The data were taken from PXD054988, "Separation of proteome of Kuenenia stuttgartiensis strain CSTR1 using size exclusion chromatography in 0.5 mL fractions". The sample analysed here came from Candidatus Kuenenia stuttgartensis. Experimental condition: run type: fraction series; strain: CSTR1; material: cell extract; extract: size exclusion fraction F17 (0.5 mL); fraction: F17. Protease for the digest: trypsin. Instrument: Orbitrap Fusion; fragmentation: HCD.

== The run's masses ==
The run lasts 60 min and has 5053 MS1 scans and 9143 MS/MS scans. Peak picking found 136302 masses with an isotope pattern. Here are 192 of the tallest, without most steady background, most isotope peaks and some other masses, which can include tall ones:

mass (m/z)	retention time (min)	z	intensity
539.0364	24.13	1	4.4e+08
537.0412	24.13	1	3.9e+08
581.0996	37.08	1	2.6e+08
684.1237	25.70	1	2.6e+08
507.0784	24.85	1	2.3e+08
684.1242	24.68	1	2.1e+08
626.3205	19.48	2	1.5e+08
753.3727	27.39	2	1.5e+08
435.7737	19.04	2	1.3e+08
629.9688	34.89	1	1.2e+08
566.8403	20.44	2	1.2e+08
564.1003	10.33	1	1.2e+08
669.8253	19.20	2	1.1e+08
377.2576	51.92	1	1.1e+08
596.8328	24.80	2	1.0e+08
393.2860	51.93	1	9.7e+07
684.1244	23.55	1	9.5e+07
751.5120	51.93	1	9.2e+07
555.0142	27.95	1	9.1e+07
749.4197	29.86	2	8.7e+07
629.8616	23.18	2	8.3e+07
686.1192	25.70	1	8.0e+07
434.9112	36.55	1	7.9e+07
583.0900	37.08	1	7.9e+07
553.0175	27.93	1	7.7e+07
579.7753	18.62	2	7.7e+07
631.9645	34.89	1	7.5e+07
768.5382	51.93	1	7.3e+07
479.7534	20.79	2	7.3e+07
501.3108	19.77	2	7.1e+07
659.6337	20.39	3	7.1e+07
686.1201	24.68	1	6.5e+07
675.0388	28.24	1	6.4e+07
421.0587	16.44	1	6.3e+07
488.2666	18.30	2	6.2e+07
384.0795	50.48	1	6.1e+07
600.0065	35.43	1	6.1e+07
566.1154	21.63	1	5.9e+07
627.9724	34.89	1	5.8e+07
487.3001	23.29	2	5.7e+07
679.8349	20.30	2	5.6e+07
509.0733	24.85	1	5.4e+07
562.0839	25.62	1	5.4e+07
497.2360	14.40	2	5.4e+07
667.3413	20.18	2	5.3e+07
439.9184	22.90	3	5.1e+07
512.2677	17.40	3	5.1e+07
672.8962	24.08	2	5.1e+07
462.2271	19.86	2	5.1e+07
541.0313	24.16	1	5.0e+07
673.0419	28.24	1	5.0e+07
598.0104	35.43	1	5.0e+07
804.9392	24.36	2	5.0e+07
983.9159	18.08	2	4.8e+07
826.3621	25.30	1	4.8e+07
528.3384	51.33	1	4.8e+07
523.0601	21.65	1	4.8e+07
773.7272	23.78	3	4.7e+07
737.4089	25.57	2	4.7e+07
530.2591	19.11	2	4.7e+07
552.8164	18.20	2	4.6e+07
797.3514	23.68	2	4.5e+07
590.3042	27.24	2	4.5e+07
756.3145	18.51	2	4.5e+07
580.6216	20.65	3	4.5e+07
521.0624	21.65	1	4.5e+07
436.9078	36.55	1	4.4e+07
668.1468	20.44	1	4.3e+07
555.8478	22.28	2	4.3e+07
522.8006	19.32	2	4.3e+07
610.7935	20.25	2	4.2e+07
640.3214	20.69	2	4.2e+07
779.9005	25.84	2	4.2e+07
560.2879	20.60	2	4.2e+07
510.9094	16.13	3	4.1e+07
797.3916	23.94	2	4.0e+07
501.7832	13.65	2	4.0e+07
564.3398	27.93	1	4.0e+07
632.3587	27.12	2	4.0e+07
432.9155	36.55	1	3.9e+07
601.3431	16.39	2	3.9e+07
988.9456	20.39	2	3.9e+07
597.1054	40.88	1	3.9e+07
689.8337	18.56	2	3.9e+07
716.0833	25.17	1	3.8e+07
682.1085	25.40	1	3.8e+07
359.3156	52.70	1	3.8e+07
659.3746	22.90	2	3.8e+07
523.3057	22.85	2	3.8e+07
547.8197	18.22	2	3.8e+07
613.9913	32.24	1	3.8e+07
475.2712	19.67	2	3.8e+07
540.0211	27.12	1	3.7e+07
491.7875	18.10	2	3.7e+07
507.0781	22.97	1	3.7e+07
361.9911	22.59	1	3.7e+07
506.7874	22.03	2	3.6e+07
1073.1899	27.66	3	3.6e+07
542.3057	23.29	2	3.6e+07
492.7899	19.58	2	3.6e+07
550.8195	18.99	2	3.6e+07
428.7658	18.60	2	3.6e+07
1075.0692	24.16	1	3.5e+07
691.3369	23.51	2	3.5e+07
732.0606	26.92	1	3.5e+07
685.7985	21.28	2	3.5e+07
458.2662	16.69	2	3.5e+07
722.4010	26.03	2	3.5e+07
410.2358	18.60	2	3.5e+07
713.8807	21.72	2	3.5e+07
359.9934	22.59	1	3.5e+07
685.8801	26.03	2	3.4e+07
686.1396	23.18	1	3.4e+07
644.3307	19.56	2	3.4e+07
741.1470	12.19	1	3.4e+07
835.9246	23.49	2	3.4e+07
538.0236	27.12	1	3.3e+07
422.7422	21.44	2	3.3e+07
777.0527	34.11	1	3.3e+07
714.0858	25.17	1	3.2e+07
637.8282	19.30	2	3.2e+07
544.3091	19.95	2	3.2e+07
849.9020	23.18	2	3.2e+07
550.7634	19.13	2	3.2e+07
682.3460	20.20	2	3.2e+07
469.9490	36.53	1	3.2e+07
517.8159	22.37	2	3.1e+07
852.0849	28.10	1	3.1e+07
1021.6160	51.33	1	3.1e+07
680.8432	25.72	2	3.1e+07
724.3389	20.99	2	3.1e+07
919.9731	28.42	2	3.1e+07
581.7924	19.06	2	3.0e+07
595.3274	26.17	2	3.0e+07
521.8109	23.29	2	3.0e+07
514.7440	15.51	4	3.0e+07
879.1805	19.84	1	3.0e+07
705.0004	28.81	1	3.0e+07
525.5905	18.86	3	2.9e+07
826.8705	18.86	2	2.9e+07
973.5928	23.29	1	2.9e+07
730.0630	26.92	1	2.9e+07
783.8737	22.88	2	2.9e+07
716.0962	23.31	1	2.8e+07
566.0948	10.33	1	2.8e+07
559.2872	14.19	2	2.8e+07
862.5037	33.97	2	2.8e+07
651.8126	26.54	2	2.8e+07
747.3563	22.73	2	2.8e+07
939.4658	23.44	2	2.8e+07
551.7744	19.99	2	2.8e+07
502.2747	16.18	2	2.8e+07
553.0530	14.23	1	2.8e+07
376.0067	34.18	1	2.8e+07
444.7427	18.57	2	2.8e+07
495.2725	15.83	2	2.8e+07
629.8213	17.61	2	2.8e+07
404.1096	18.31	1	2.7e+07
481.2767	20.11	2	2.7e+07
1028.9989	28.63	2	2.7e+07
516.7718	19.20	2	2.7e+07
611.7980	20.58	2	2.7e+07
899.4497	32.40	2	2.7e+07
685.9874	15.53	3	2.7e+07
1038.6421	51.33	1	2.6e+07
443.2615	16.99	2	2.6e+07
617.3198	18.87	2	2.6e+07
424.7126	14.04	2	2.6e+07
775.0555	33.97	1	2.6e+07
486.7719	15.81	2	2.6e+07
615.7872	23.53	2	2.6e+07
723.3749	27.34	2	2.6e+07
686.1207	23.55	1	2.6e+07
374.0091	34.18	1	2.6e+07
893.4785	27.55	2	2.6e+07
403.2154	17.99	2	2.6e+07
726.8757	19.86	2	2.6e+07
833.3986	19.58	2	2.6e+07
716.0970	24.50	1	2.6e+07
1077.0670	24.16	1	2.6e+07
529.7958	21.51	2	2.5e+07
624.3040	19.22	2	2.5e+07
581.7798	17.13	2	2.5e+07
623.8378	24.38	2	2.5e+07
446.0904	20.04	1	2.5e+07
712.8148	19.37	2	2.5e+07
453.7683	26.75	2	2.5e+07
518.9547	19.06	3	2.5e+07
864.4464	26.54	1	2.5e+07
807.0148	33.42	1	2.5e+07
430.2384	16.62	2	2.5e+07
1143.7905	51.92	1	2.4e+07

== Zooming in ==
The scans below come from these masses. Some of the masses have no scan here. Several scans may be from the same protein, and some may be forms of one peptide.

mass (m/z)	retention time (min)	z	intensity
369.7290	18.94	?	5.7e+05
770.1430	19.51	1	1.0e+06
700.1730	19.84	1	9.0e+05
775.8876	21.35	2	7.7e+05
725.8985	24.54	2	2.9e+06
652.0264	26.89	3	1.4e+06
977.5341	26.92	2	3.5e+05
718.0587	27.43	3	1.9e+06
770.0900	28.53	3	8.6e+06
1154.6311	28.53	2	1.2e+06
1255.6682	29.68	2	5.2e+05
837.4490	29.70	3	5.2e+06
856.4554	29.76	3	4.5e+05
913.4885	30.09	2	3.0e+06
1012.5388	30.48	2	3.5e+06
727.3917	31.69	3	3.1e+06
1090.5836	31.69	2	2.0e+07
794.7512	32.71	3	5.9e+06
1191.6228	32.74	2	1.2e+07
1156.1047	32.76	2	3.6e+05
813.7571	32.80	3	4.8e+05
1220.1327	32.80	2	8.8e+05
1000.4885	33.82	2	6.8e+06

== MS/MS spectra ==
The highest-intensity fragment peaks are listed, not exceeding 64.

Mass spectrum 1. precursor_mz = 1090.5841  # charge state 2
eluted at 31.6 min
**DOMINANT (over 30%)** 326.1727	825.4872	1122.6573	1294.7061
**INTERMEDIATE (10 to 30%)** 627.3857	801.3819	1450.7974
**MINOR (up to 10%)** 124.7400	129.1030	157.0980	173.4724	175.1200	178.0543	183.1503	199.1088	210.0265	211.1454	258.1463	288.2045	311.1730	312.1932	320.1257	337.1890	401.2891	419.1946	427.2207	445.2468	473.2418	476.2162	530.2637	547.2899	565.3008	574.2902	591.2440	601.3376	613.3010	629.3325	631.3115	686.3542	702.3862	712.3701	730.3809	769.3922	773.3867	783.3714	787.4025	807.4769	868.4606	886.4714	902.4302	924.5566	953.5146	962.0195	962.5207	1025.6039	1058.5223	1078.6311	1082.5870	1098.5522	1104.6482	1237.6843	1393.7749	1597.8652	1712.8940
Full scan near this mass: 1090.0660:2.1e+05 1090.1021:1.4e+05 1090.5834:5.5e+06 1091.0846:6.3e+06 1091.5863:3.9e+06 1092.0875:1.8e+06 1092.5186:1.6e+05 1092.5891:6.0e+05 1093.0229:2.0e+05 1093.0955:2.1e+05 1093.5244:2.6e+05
Interpreted peaks:
175.1200 y1 +R
288.2045 y2 +I
401.2891 y3 +I
627.3857 y5 +PE
825.4872 y7 +PT
924.5566 y8 +V
1025.6039 y9 +T
1122.6573 y10 +P
1237.6843 y11 +D
1294.7061 y12 +G
1393.7749 y13 +V
1450.7974 y14 +G
1597.8652 y15 +F
1712.8940 y16 +D
962.0195 y18(2+) +PI
157.0980 b2 +GV
258.1463 b3 +T
730.3809 b7
787.4025 b8 +G
886.4714 b9 +V
1058.5223 b11 +GD
807.4769 y7-H2O
1104.6482 y10-H2O
953.5146 y18-NH3(2+)
337.1890 b4-H2O
565.3008 b6-H2O
712.3701 b7-H2O
769.3922 b8-H2O
868.4606 b9-H2O
129.1030 a2
702.3862 a7
183.1503 int(PI-CO)
199.1088 int(TP)
211.1454 int(PI)
312.1932 int(TPI)
320.1257 int(DFG)
326.1727 int(PID)
419.1946 int(DFGV)
427.2207 int(TPID)
473.2418 int(PIDF)
530.2637 int(PIDFG)
629.3325 int(PIDFGV)
962.5207 y18(2+) isotope
Best match: GVTPIDFGVGDPTVPTPEIIR
Posterior probability: 99%

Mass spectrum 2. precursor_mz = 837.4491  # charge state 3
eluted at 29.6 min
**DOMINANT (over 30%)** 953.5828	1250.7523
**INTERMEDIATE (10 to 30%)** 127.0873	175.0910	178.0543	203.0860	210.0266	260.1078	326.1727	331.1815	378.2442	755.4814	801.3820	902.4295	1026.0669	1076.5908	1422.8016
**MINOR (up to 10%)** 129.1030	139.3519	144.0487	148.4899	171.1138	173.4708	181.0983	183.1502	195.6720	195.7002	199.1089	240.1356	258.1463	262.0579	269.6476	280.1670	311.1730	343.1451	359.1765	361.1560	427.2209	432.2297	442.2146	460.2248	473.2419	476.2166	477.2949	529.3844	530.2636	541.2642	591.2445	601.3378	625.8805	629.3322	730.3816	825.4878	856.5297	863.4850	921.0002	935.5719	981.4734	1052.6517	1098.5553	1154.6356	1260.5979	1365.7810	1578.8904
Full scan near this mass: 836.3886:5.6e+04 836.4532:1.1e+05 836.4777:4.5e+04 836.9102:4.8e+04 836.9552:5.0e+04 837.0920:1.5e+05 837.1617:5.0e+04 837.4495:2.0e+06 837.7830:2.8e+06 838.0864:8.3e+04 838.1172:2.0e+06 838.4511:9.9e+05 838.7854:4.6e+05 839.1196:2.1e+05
Interpreted peaks:
529.3844 y4
755.4814 y6 +PE
378.2442 y6(2+)
856.5297 y7 +T
953.5828 y8 +P
477.2949 y8(2+)
1052.6517 y9 +V
1250.7523 y11 +PT
625.8805 y11(2+)
1365.7810 y12 +D
1422.8016 y13 +G
1578.8904 y15 +GV
863.4850 y16(2+) +F
921.0002 y17(2+) +D
1026.0669 y19(2+) +PI
1076.5908 y20(2+) +T
1154.6356 y22(2+) +GV
203.0860 b2 +AM
260.1078 b3 +G
359.1765 b4 +V
460.2248 b5 +T
1260.5979 b13
129.1030 y1-H2O
935.5719 y8-H2O
442.2146 b5-H2O
175.0910 a2
331.1815 a4
432.2297 a5
171.1138 int(TP-CO)
181.0983 int(TP-H2O)
199.1089 int(TP)
240.1356 int(GVT-H2O)
258.1463 int(GVT)
326.1727 int(PID)
427.2209 int(TPID)
473.2419 int(PIDF)
530.2636 int(PIDFG)
629.3322 int(PIDFGV)
Best match: AMGVTPIDFGVGDPTVPTPEIIRK
Posterior probability: 99%

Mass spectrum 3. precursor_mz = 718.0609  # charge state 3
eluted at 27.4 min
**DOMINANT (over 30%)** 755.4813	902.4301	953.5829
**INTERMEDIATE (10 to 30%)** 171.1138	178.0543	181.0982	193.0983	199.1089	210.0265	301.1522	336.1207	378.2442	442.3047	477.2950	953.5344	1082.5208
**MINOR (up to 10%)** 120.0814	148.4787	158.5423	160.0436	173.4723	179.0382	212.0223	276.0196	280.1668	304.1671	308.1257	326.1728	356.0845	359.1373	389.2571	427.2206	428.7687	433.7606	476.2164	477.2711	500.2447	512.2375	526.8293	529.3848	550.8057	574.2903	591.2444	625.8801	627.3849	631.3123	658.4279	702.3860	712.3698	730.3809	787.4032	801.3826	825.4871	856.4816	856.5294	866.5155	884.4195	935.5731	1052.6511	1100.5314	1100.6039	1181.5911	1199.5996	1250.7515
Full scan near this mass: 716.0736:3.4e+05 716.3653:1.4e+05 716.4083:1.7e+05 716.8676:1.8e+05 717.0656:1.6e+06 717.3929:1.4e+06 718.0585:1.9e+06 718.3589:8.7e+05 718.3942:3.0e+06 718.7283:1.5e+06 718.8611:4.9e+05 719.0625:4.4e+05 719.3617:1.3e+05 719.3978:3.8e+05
Compared with scan 2, the neutral mass is about 358.16 Da lighter. Recurring here: that scan's y6, y6(2+), y7, y8, y8(2+), y9, y11 and y11(2+). Moved by the same mass: that scan's b13 to 902.4301 (b9 here).
Interpreted peaks:
529.3848 y4
658.4279 y5 +E
755.4813 y6 +P
378.2442 y6(2+)
856.5294 y7 +T
428.7687 y7(2+)
953.5829 y8 +P
477.2950 y8(2+)
1052.6511 y9 +V
526.8293 y9(2+)
1250.7515 y11 +PT
625.8801 y11(2+)
199.1089 b2 +TP
427.2206 b4 +ID
574.2903 b5 +F
631.3123 b6 +G
730.3809 b7 +V
787.4032 b8 +G
902.4301 b9 +D
1100.5314 b11 +PT
1199.5996 b12 +V
935.5731 y8-H2O
181.0982 b2-H2O
712.3698 b7-H2O
884.4195 b9-H2O
1082.5208 b11-H2O
1181.5911 b12-H2O
171.1138 a2
702.3860 a7
304.1671 int(FGV)
326.1728 int(PID)
120.0814 immonium F
Best match: TPIDFGVGDPTVPTPEIIRK
Posterior probability: 98%

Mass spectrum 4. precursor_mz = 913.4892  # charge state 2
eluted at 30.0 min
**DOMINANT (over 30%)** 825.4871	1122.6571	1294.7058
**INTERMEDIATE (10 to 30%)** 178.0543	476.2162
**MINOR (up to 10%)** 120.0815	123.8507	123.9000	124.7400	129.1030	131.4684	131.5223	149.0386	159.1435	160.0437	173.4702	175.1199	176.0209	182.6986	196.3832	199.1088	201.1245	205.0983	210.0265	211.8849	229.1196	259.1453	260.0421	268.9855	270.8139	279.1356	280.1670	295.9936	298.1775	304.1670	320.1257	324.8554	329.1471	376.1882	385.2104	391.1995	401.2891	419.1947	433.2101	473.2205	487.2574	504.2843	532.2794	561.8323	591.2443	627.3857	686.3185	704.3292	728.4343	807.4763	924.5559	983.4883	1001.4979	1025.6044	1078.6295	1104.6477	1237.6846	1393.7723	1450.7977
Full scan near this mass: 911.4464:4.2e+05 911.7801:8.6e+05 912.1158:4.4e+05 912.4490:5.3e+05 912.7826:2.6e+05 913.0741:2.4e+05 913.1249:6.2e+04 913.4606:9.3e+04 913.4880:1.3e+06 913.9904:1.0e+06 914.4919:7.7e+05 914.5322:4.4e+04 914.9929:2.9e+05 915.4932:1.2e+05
Compared with scan 1, this peptide measures about 354.19 Da lighter. Shared peaks include that scan's y7, y8, y9, y10, y11, y12, y13 and y14. Shifted by that mass: scan 1's b7 to 376.1882 (b3 here), b8 to 433.2101 (b4 here), b9 to 532.2794 (b5 here), b11 to 704.3292 (b7 here).
Interpreted peaks:
175.1199 y1 +R
401.2891 y3 +II
627.3857 y5 +PE
728.4343 y6 +T
825.4871 y7 +P
924.5559 y8 +V
1025.6044 y9 +T
1122.6571 y10 +P
561.8323 y10(2+)
1237.6846 y11 +D
1294.7058 y12 +G
1393.7723 y13 +V
1450.7977 y14 +G
229.1196 b2 +ID
376.1882 b3 +F
433.2101 b4 +G
532.2794 b5 +V
704.3292 b7 +GD
1001.4979 b10 +PTV
807.4763 y7-H2O
1104.6477 y10-H2O
686.3185 b7-H2O
983.4883 b10-H2O
201.1245 a2
504.2843 a5
199.1088 int(PT)
205.0983 int(FG)
280.1670 int(PTV-H2O)
298.1775 int(PTV)
304.1670 int(FGV)
320.1257 int(DFG)
329.1471 int(GVGD)
419.1947 int(DFGV)
120.0815 immonium F
Best match: IDFGVGDPTVPTPEIIR
Posterior probability: 99%

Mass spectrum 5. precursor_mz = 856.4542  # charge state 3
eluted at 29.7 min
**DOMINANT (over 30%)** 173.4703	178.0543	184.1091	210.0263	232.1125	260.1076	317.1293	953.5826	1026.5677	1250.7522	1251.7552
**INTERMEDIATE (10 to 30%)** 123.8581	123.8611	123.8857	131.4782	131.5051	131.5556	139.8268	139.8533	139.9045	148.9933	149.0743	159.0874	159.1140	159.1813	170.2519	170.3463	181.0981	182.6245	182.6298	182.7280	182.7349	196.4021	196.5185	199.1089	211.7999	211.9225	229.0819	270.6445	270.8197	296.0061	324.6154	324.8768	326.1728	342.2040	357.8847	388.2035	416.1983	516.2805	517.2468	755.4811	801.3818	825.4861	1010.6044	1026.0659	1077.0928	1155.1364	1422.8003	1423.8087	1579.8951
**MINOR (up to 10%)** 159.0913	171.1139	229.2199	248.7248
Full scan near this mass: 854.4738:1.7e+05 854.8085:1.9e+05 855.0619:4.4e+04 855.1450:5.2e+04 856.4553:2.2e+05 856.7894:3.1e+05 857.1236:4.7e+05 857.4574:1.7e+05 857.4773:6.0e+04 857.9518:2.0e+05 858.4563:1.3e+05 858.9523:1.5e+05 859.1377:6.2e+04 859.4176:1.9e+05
Interpreted peaks:
755.4811 y6
953.5826 y8 +PT
1250.7522 y11 +PTV
1422.8003 y13 +GD
1026.0659 y19(2+)
260.1076 b2 +(cam)-AM
317.1293 b3 +G
416.1983 b4 +V
517.2468 b5 +T
232.1125 a2
388.2035 a4
326.1728 int(PID)
1251.7552 y11 isotope
1423.8087 y13 isotope
Best match: (cam)-AMGVTPIDFGVGDPTVPTPEIIRK
Posterior probability: 35%

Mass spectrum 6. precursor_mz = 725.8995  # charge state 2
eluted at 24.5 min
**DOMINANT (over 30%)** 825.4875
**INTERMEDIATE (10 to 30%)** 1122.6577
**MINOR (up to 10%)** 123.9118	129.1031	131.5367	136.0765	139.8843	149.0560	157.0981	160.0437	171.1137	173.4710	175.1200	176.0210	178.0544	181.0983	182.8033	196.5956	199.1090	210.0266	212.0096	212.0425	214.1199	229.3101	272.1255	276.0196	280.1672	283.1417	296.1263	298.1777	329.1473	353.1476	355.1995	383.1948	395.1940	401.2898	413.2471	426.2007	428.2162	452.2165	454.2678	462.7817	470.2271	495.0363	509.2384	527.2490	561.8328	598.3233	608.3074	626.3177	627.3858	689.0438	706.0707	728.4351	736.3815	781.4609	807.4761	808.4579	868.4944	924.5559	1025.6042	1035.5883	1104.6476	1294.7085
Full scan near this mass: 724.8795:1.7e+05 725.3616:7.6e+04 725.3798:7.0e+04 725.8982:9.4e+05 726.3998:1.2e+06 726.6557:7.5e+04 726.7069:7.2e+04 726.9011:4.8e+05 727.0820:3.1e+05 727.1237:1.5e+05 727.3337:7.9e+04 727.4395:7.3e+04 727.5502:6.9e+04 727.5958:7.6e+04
Against scan 4, the neutral mass is about 375.18 Da lighter. Shared peaks include scan 4's y5, y6, y7, y8, y9, y10, y10(2+) and y12. Shifted by that mass: scan 4's b5 to 157.0981 (b2 here), b7 to 329.1473 (b4 here), b10 to 626.3177 (b7 here).
Interpreted peaks:
175.1200 y1 +R
401.2898 y3 +II
627.3858 y5 +PE
728.4351 y6 +T
825.4875 y7 +P
413.2471 y7(2+)
924.5559 y8 +V
462.7817 y8(2+)
1025.6042 y9 +T
1122.6577 y10 +P
561.8328 y10(2+)
1294.7085 y12 +GD
157.0981 b2 +GV
214.1199 b3 +G
329.1473 b4 +D
426.2007 b5 +P
527.2490 b6 +T
626.3177 b7 +V
807.4761 y7-H2O
808.4579 y7-NH3
454.2678 y8-NH3(2+)
1104.6476 y10-H2O
509.2384 b6-H2O
608.3074 b7-H2O
129.1031 a2
598.3233 a7
171.1137 int(PT-CO)
181.0983 int(PT-H2O)
199.1090 int(PT)
272.1255 int(VGD)
280.1672 int(PTV-H2O)
298.1777 int(PTV)
Best match: GVGDPTVPTPEIIR
Posterior probability: 99%

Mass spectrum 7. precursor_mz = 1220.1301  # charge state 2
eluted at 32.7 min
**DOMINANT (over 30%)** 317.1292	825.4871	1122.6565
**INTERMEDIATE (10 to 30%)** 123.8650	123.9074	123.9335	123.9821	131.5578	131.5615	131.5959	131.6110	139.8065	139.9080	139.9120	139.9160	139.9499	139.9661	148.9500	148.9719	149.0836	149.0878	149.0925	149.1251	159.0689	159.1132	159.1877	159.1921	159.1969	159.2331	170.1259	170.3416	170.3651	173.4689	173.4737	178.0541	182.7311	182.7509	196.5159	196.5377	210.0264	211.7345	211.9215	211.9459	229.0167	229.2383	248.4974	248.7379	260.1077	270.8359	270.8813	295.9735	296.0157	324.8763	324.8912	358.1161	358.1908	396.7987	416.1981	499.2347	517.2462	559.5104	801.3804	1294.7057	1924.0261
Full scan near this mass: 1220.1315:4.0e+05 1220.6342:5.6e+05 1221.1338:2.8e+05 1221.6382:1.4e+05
Interpreted peaks:
825.4871 y7
1122.6565 y10 +PTV
1294.7057 y12 +GD
260.1077 b2 +(cam)-AM
317.1292 b3 +G
416.1981 b4 +V
517.2462 b5 +T
499.2347 b5-H2O
Best match: (cam)-AMGVTPIDFGVGDPTVPTPEIIR
Posterior probability: 40%

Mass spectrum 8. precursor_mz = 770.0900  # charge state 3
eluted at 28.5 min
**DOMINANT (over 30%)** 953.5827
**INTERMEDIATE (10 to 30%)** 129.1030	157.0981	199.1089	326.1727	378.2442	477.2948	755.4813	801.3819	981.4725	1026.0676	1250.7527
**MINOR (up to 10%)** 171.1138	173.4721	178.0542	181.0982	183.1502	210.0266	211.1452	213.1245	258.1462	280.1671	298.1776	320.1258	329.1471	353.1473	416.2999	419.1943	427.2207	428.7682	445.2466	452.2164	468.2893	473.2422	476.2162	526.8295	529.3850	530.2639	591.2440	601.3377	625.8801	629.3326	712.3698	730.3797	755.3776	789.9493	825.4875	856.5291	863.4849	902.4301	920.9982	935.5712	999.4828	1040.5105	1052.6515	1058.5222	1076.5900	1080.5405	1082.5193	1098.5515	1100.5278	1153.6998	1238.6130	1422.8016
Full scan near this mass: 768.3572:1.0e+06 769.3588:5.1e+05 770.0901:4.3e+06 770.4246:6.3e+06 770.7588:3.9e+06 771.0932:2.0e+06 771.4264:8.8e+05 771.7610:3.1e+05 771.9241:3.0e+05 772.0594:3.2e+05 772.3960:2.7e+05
Compared with scan 1, this peptide measures about 128.09 Da heavier. Recurring here: scan 1's b2, b3, b7 and b11. Shifted by that mass: scan 1's y2 to 416.2999 (y3 here), y3 to 529.3850 (y4 here), y5 to 755.4813 (y6 here), y7 to 953.5827 (y8 here), y8 to 1052.6515 (y9 here).
Interpreted peaks:
416.2999 y3 +IRK
529.3850 y4 +I
755.4813 y6 +PE
378.2442 y6(2+)
856.5291 y7 +T
428.7682 y7(2+)
953.5827 y8 +P
477.2948 y8(2+)
1052.6515 y9 +V
526.8295 y9(2+)
1153.6998 y10 +T
1250.7527 y11 +P
625.8801 y11(2+)
1422.8016 y13 +GD
789.9493 y15(2+) +GV
863.4849 y16(2+) +F
920.9982 y17(2+) +D
1026.0676 y19(2+) +PI
1076.5900 y20(2+) +T
157.0981 b2 +GV
258.1462 b3 +T
730.3797 b7
1058.5222 b11
935.5712 y8-H2O
712.3698 b7-H2O
1040.5105 b11-H2O
1238.6130 b13-H2O
129.1030 a2
171.1138 int(TP-CO)
181.0982 int(TP-H2O)
183.1502 int(PI-CO)
199.1089 int(TP)
211.1452 int(PI)
280.1671 int(VTP-H2O)
298.1776 int(VTP)
320.1258 int(DFG)
326.1727 int(PID)
329.1471 int(GVGD)
419.1943 int(DFGV)
427.2207 int(TPID)
473.2422 int(PIDF)
530.2639 int(PIDFG)
629.3326 int(PIDFGV)
Best match: GVTPIDFGVGDPTVPTPEIIRK
Posterior probability: 99%

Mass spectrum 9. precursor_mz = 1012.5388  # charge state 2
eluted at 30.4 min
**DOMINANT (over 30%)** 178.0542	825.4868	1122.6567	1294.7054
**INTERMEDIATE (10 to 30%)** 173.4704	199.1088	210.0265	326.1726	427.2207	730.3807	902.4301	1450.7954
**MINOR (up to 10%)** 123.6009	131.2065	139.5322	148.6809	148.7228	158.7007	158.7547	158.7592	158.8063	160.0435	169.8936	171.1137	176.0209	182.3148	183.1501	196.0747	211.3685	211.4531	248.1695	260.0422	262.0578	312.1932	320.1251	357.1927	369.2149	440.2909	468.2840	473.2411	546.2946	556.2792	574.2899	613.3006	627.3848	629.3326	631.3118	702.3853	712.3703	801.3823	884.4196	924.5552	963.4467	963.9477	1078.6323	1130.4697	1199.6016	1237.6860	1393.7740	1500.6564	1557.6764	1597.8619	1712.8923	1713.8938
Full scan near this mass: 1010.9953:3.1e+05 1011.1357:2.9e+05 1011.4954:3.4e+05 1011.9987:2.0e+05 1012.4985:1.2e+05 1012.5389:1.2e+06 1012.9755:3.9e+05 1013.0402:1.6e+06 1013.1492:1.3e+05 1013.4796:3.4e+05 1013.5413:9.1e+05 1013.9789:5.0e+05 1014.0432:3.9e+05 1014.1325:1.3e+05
Against scan 3, the neutral mass is about 128.10 Da lighter. The peaks in common include scan 3's b2, b4, b5, b6, b7, b9 and b12. Shifted by that mass: scan 3's y6 to 627.3848 (y5 here), y8 to 825.4868 (y7 here), y9 to 924.5552 (y8 here), y11 to 1122.6567 (y10 here).
Interpreted peaks:
627.3848 y5
825.4868 y7 +PT
924.5552 y8 +V
1122.6567 y10 +PT
1237.6860 y11 +D
1294.7054 y12 +G
1393.7740 y13 +V
1450.7954 y14 +G
1597.8619 y15 +F
1712.8923 y16 +D
199.1088 b2 +TP
312.1932 b3 +I
427.2207 b4 +D
574.2899 b5 +F
631.3118 b6 +G
730.3807 b7 +V
902.4301 b9 +GD
1199.6016 b12 +PTV
556.2792 b5-H2O
613.3006 b6-H2O
712.3703 b7-H2O
884.4196 b9-H2O
171.1137 a2
546.2946 a5
702.3853 a7
320.1251 int(DFG)
326.1726 int(PID)
473.2411 int(PIDF)
629.3326 int(PIDFGV)
1713.8938 y16 isotope
Best match: TPIDFGVGDPTVPTPEIIR
Posterior probability: 99%

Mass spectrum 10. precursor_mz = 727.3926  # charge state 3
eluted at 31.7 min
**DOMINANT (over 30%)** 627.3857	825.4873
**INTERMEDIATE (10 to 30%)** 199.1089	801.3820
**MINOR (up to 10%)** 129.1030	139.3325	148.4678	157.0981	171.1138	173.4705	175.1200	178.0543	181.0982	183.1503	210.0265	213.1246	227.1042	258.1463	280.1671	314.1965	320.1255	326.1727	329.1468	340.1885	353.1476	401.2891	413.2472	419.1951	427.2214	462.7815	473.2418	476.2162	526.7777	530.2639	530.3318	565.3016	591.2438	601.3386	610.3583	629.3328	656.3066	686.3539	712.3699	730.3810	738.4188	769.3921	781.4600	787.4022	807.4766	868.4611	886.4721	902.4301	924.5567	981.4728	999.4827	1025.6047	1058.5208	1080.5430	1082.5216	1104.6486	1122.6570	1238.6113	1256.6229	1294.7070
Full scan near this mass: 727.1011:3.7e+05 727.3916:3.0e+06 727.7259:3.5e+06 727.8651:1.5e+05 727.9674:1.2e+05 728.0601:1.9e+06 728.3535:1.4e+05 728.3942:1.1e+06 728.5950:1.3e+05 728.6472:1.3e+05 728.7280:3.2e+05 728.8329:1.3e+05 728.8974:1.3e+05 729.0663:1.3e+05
Same neutral mass as scan 1, in a different charge state and at about the same time. Recurring here: that scan's y1, y3, y5, y7, y8, y9, y10 and y12.
Interpreted peaks:
175.1200 y1 +R
401.2891 y3 +II
530.3318 y4 +E
627.3857 y5 +P
314.1965 y5(2+)
825.4873 y7 +PT
413.2472 y7(2+)
924.5567 y8 +V
462.7815 y8(2+)
1025.6047 y9 +T
1122.6570 y10 +P
1294.7070 y12 +GD
157.0981 b2 +GV
258.1463 b3 +T
730.3810 b7
787.4022 b8 +G
886.4721 b9 +V
1058.5208 b11 +GD
1256.6229 b13 +PT
610.3583 y5-NH3
807.4766 y7-H2O
1104.6486 y10-H2O
565.3016 b6-H2O
712.3699 b7-H2O
769.3921 b8-H2O
868.4611 b9-H2O
1238.6113 b13-H2O
129.1030 a2
171.1138 int(TP-CO)
181.0982 int(TP-H2O)
199.1089 int(TP)
227.1042 int(PE)
320.1255 int(DFG)
326.1727 int(PID)
329.1468 int(GVGD)
340.1885 int(PEI)
419.1951 int(DFGV)
427.2214 int(TPID)
473.2418 int(PIDF)
530.2639 int(PIDFG)
629.3328 int(PIDFGV)
Best match: GVTPIDFGVGDPTVPTPEIIR
Posterior probability: 99%

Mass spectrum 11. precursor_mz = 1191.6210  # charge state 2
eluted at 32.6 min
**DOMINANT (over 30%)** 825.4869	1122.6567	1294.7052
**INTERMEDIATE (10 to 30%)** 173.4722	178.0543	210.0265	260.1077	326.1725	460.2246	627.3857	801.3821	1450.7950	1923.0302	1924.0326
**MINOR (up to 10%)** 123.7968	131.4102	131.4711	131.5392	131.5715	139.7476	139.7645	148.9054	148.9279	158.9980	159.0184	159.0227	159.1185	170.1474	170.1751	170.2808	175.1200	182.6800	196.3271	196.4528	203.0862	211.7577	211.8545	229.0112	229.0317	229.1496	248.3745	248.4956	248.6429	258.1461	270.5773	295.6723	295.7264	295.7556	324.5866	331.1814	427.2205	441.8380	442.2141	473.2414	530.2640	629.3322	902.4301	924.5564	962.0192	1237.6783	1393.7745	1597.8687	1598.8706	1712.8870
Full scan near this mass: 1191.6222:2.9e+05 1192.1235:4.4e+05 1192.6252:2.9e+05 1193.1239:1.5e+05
Against scan 2, this peptide measures about 128.10 Da lighter. The peaks in common include that scan's b2, b3 and b5. Moved by the same mass: that scan's y6 to 627.3857 (y5 here), y8 to 825.4869 (y7 here), y9 to 924.5564 (y8 here), y11 to 1122.6567 (y10 here), y12 to 1237.6783 (y11 here).
Interpreted peaks:
175.1200 y1 +R
627.3857 y5
825.4869 y7 +PT
924.5564 y8 +V
1122.6567 y10 +PT
1237.6783 y11 +D
1294.7052 y12 +G
1393.7745 y13 +V
1450.7950 y14 +G
1597.8687 y15 +F
1712.8870 y16 +D
1923.0302 y18 +PI
962.0192 y18(2+)
203.0862 b2 +AM
260.1077 b3 +G
460.2246 b5 +VT
442.2141 b5-H2O
258.1461 int(GVT)
326.1725 int(PID)
427.2205 int(TPID)
473.2414 int(PIDF)
530.2640 int(PIDFG)
629.3322 int(PIDFGV)
1598.8706 y15 isotope
1924.0326 y18 isotope
Best match: AMGVTPIDFGVGDPTVPTPEIIR
Posterior probability: 99%

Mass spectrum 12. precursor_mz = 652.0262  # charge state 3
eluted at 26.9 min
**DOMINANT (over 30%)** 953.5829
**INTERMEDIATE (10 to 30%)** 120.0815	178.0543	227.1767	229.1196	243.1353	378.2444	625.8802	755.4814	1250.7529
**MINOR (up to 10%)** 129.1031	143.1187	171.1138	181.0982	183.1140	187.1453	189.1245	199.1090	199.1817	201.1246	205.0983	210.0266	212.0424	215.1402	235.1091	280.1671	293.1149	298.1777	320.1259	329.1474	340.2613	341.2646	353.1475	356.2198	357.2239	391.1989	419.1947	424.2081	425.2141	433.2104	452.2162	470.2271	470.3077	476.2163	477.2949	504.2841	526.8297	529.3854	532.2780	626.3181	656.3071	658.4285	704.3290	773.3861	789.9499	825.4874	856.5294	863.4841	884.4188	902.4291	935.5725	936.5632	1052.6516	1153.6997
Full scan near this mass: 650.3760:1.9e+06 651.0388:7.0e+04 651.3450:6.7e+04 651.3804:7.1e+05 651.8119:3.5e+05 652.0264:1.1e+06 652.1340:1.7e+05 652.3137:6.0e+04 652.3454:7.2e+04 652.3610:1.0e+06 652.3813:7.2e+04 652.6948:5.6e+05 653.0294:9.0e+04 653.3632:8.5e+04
Against scan 4, this peptide measures about 128.09 Da heavier. Shared peaks include that scan's b2, b4, b5 and b7. Shifted by that mass: that scan's y3 to 529.3854 (y4 here), y5 to 755.4814 (y6 here), y6 to 856.5294 (y7 here), y7 to 953.5829 (y8 here), y8 to 1052.6516 (y9 here).
Interpreted peaks:
529.3854 y4
658.4285 y5 +E
755.4814 y6 +P
378.2444 y6(2+)
856.5294 y7 +T
953.5829 y8 +P
477.2949 y8(2+)
1052.6516 y9 +V
526.8297 y9(2+)
1153.6997 y10 +T
1250.7529 y11 +P
625.8802 y11(2+)
789.9499 y15(2+)
863.4841 y16(2+) +F
229.1196 b2 +ID
433.2104 b4 +FG
532.2780 b5 +V
704.3290 b7 +GD
902.4291 b9 +PT
129.1031 y1-H2O
935.5725 y8-H2O
936.5632 y8-NH3
884.4188 b9-H2O
201.1246 a2
504.2841 a5
171.1138 int(PT-CO)
181.0982 int(PT-H2O)
199.1090 int(PT)
199.1817 int(II-CO)
205.0983 int(FG)
215.1402 int(EI-CO)
227.1767 int(II)
243.1353 int(EI)
280.1671 int(PTV-H2O)
298.1777 int(PTV)
320.1259 int(DFG)
329.1474 int(GVGD)
356.2198 int(EII)
419.1947 int(DFGV)
120.0815 immonium F
Best match: IDFGVGDPTVPTPEIIRK
Posterior probability: 99%

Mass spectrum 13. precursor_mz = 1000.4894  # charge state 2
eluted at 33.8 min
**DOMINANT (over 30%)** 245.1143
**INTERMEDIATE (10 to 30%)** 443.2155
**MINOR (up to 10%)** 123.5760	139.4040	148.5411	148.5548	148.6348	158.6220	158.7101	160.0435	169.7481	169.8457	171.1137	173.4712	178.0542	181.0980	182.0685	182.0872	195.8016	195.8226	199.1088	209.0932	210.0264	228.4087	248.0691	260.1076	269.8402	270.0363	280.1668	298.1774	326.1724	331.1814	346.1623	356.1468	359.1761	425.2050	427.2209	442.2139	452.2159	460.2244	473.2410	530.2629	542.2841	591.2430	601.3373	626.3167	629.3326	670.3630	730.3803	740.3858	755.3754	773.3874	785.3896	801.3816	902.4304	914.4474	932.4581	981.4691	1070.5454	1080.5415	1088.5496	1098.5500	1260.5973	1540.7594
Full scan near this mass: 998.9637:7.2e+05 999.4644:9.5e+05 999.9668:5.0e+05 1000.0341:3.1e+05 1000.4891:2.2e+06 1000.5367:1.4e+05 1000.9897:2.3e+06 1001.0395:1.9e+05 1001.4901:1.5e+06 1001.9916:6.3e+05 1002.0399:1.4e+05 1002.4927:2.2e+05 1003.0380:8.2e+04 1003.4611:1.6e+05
Against scan 11, the neutral mass is about 382.26 Da lighter. Shared peaks include scan 11's b3 and b5. Moved by the same mass: scan 11's y7 to 443.2155 (y4 here), y8 to 542.2841 (y5 here), y10 to 740.3858 (y7 here), y18 to 1540.7594 (y15 here).
Interpreted peaks:
245.1143 y2 +PE
346.1623 y3 +T
443.2155 y4 +P
542.2841 y5 +V
740.3858 y7 +PT
1540.7594 y15
260.1076 b3 +AMG
359.1761 b4 +V
460.2244 b5 +T
670.3630 b7 +PI
785.3896 b8 +D
932.4581 b9 +F
1088.5496 b11 +GV
1260.5973 b13 +GD
425.2050 y4-H2O
442.2139 b5-H2O
914.4474 b9-H2O
1070.5454 b11-H2O
331.1814 a4
171.1137 int(TP-CO)
181.0980 int(TP-H2O)
199.1088 int(TP)
280.1668 int(VTP-H2O)
298.1774 int(VTP)
326.1724 int(PID)
427.2209 int(TPID)
473.2410 int(PIDF)
530.2629 int(PIDFG)
629.3326 int(PIDFGV)
Best match: AMGVTPIDFGVGDPTVPTPE
Posterior probability: 99%

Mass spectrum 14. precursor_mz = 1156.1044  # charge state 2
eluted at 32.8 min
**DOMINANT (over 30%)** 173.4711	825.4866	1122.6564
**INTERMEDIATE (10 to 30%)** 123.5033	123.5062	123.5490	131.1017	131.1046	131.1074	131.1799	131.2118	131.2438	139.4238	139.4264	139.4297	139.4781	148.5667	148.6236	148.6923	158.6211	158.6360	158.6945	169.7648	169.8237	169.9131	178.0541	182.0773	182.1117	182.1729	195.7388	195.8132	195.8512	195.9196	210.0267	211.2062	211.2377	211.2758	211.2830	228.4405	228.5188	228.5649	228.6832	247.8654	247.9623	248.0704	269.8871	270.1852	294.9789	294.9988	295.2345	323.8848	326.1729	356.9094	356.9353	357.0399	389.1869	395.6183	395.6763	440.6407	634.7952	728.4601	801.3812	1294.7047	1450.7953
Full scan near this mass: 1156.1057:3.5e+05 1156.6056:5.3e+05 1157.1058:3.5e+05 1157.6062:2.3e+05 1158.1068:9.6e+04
Relative to scan 11, the neutral mass is about 71.03 Da lighter. The two peak together, so the shorter may have broken off the longer in the ion source. Recurring here: that scan's y7, y10, y12 and y14. Shifted by that mass: scan 11's b5 to 389.1869 (b4 here).
Interpreted peaks:
825.4866 y7
1122.6564 y10 +PTV
1294.7047 y12 +GD
1450.7953 y14 +GV
389.1869 b4
326.1729 int(PID)
Best match: MGVTPIDFGVGDPTVPTPEIIR
Posterior probability: 60%

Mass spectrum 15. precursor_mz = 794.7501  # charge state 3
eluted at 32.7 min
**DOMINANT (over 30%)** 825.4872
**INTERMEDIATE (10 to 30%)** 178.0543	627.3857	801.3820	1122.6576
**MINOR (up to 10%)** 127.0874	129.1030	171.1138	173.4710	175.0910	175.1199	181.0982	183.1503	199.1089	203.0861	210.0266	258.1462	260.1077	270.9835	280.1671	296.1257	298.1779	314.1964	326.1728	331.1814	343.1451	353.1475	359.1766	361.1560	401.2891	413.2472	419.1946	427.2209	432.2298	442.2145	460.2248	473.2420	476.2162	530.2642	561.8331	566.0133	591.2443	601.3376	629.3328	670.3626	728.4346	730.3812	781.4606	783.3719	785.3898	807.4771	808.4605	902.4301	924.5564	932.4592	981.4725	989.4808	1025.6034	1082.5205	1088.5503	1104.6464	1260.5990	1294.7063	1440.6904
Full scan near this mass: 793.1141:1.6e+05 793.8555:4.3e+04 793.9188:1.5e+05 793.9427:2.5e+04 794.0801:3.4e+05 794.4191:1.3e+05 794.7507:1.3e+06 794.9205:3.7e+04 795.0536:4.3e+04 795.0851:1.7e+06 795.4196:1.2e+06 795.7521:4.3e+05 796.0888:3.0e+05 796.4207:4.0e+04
Same neutral mass as scan 11, in a different charge state and at about the same time. The peaks in common include scan 11's b3, b5, y1, y5, y7, y8, y10 and y12.
Interpreted peaks:
175.1199 y1 +R
401.2891 y3 +II
627.3857 y5 +PE
314.1964 y5(2+)
728.4346 y6 +T
825.4872 y7 +P
413.2472 y7(2+)
924.5564 y8 +V
1025.6034 y9 +T
1122.6576 y10 +P
561.8331 y10(2+)
1294.7063 y12 +GD
203.0861 b2 +AM
260.1077 b3 +G
359.1766 b4 +V
460.2248 b5 +T
670.3626 b7 +PI
785.3898 b8 +D
932.4592 b9 +F
989.4808 b10 +G
1088.5503 b11 +V
1260.5990 b13 +GD
807.4771 y7-H2O
808.4605 y7-NH3
1104.6464 y10-H2O
442.2145 b5-H2O
1440.6904 b15-H2O
175.0910 a2
331.1814 a4
432.2298 a5
171.1138 int(TP-CO)
181.0982 int(TP-H2O)
199.1089 int(TP)
258.1462 int(GVT)
280.1671 int(VTP-H2O)
298.1779 int(VTP)
326.1728 int(PID)
419.1946 int(DFGV)
427.2209 int(TPID)
473.2420 int(PIDF)
530.2642 int(PIDFG)
629.3328 int(PIDFGV)
Best match: AMGVTPIDFGVGDPTVPTPEIIR
Posterior probability: 99%

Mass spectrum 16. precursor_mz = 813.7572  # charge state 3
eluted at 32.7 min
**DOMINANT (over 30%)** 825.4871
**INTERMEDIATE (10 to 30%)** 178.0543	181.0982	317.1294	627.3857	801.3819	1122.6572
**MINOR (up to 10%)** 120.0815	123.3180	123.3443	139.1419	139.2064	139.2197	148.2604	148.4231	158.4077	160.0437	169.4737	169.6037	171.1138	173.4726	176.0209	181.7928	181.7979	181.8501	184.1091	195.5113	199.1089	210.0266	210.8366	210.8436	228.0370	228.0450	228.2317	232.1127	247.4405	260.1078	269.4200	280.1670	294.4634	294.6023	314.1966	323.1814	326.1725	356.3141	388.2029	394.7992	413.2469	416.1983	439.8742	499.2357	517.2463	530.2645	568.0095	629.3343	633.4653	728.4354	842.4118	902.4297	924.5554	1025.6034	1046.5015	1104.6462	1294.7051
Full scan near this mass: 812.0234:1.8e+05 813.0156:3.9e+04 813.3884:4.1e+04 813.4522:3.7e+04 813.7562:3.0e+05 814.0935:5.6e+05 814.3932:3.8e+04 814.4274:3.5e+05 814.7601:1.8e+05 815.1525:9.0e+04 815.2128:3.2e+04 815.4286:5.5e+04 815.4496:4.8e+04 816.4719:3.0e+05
Against scan 15, this peptide measures about 57.02 Da heavier. The peaks in common include scan 15's y5(2+), y6, y7, y7(2+), y8, y9, y10 and y12. Moved by the same mass: scan 15's b2 to 260.1078, b3 to 317.1294, b4 to 416.1983, b5 to 517.2463, b8 to 842.4118.
Interpreted peaks:
627.3857 y5
314.1966 y5(2+)
728.4354 y6 +T
825.4871 y7 +P
413.2469 y7(2+)
924.5554 y8 +V
1025.6034 y9 +T
1122.6572 y10 +P
1294.7051 y12 +GD
260.1078 b2 +(cam)-AM
317.1294 b3 +G
416.1983 b4 +V
517.2463 b5 +T
842.4118 b8 +PID
1046.5015 b10 +FG
1104.6462 y10-H2O
499.2357 b5-H2O
232.1127 a2
388.2029 a4
171.1138 int(TP-CO)
181.0982 int(TP-H2O)
199.1089 int(TP)
326.1725 int(PID)
530.2645 int(PIDFG)
629.3343 int(PIDFGV)
120.0815 immonium F
Best match: (cam)-AMGVTPIDFGVGDPTVPTPEIIR
Posterior probability: 75%

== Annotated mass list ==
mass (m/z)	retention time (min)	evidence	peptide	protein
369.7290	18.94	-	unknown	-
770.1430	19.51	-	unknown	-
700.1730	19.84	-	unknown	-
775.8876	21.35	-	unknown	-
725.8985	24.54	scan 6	GVGDPTVPTPEIIR	dapC
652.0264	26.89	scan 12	IDFGVGDPTVPTPEIIRK	dapC
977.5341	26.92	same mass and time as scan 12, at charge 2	IDFGVGDPTVPTPEIIRK	dapC
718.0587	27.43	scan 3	TPIDFGVGDPTVPTPEIIRK	dapC
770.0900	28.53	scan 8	GVTPIDFGVGDPTVPTPEIIRK	dapC
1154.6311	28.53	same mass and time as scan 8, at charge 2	GVTPIDFGVGDPTVPTPEIIRK	dapC
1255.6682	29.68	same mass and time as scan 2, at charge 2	AMGVTPIDFGVGDPTVPTPEIIRK	dapC
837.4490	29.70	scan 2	AMGVTPIDFGVGDPTVPTPEIIRK	dapC
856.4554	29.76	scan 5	(cam)-AMGVTPIDFGVGDPTVPTPEIIRK (only a guess)	dapC, if the peptide is right
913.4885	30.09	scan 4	IDFGVGDPTVPTPEIIR	dapC
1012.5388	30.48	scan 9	TPIDFGVGDPTVPTPEIIR	dapC
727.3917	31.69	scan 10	GVTPIDFGVGDPTVPTPEIIR	dapC
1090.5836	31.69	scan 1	GVTPIDFGVGDPTVPTPEIIR	dapC
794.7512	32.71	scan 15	AMGVTPIDFGVGDPTVPTPEIIR	dapC
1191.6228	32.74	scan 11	AMGVTPIDFGVGDPTVPTPEIIR	dapC
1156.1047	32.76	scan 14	MGVTPIDFGVGDPTVPTPEIIR (uncertain)	dapC, if the peptide is right
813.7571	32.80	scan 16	(cam)-AMGVTPIDFGVGDPTVPTPEIIR (uncertain)	dapC, if the peptide is right
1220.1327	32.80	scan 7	(cam)-AMGVTPIDFGVGDPTVPTPEIIR (only a guess)	dapC, if the peptide is right
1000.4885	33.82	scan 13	AMGVTPIDFGVGDPTVPTPE	dapC

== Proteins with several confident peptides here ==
- Scans 1, 2, 3, 4, 6, 8, 9, 10, 11, 12, 13 and 15: 10 peptides of LL-diaminopimelate aminotransferase (dapC, Q1Q3U7, Kuenenia stuttgartiensis). These scans cover residues 29-52 of its 395 residues. Scans 5, 7, 14 and 16 may belong here too.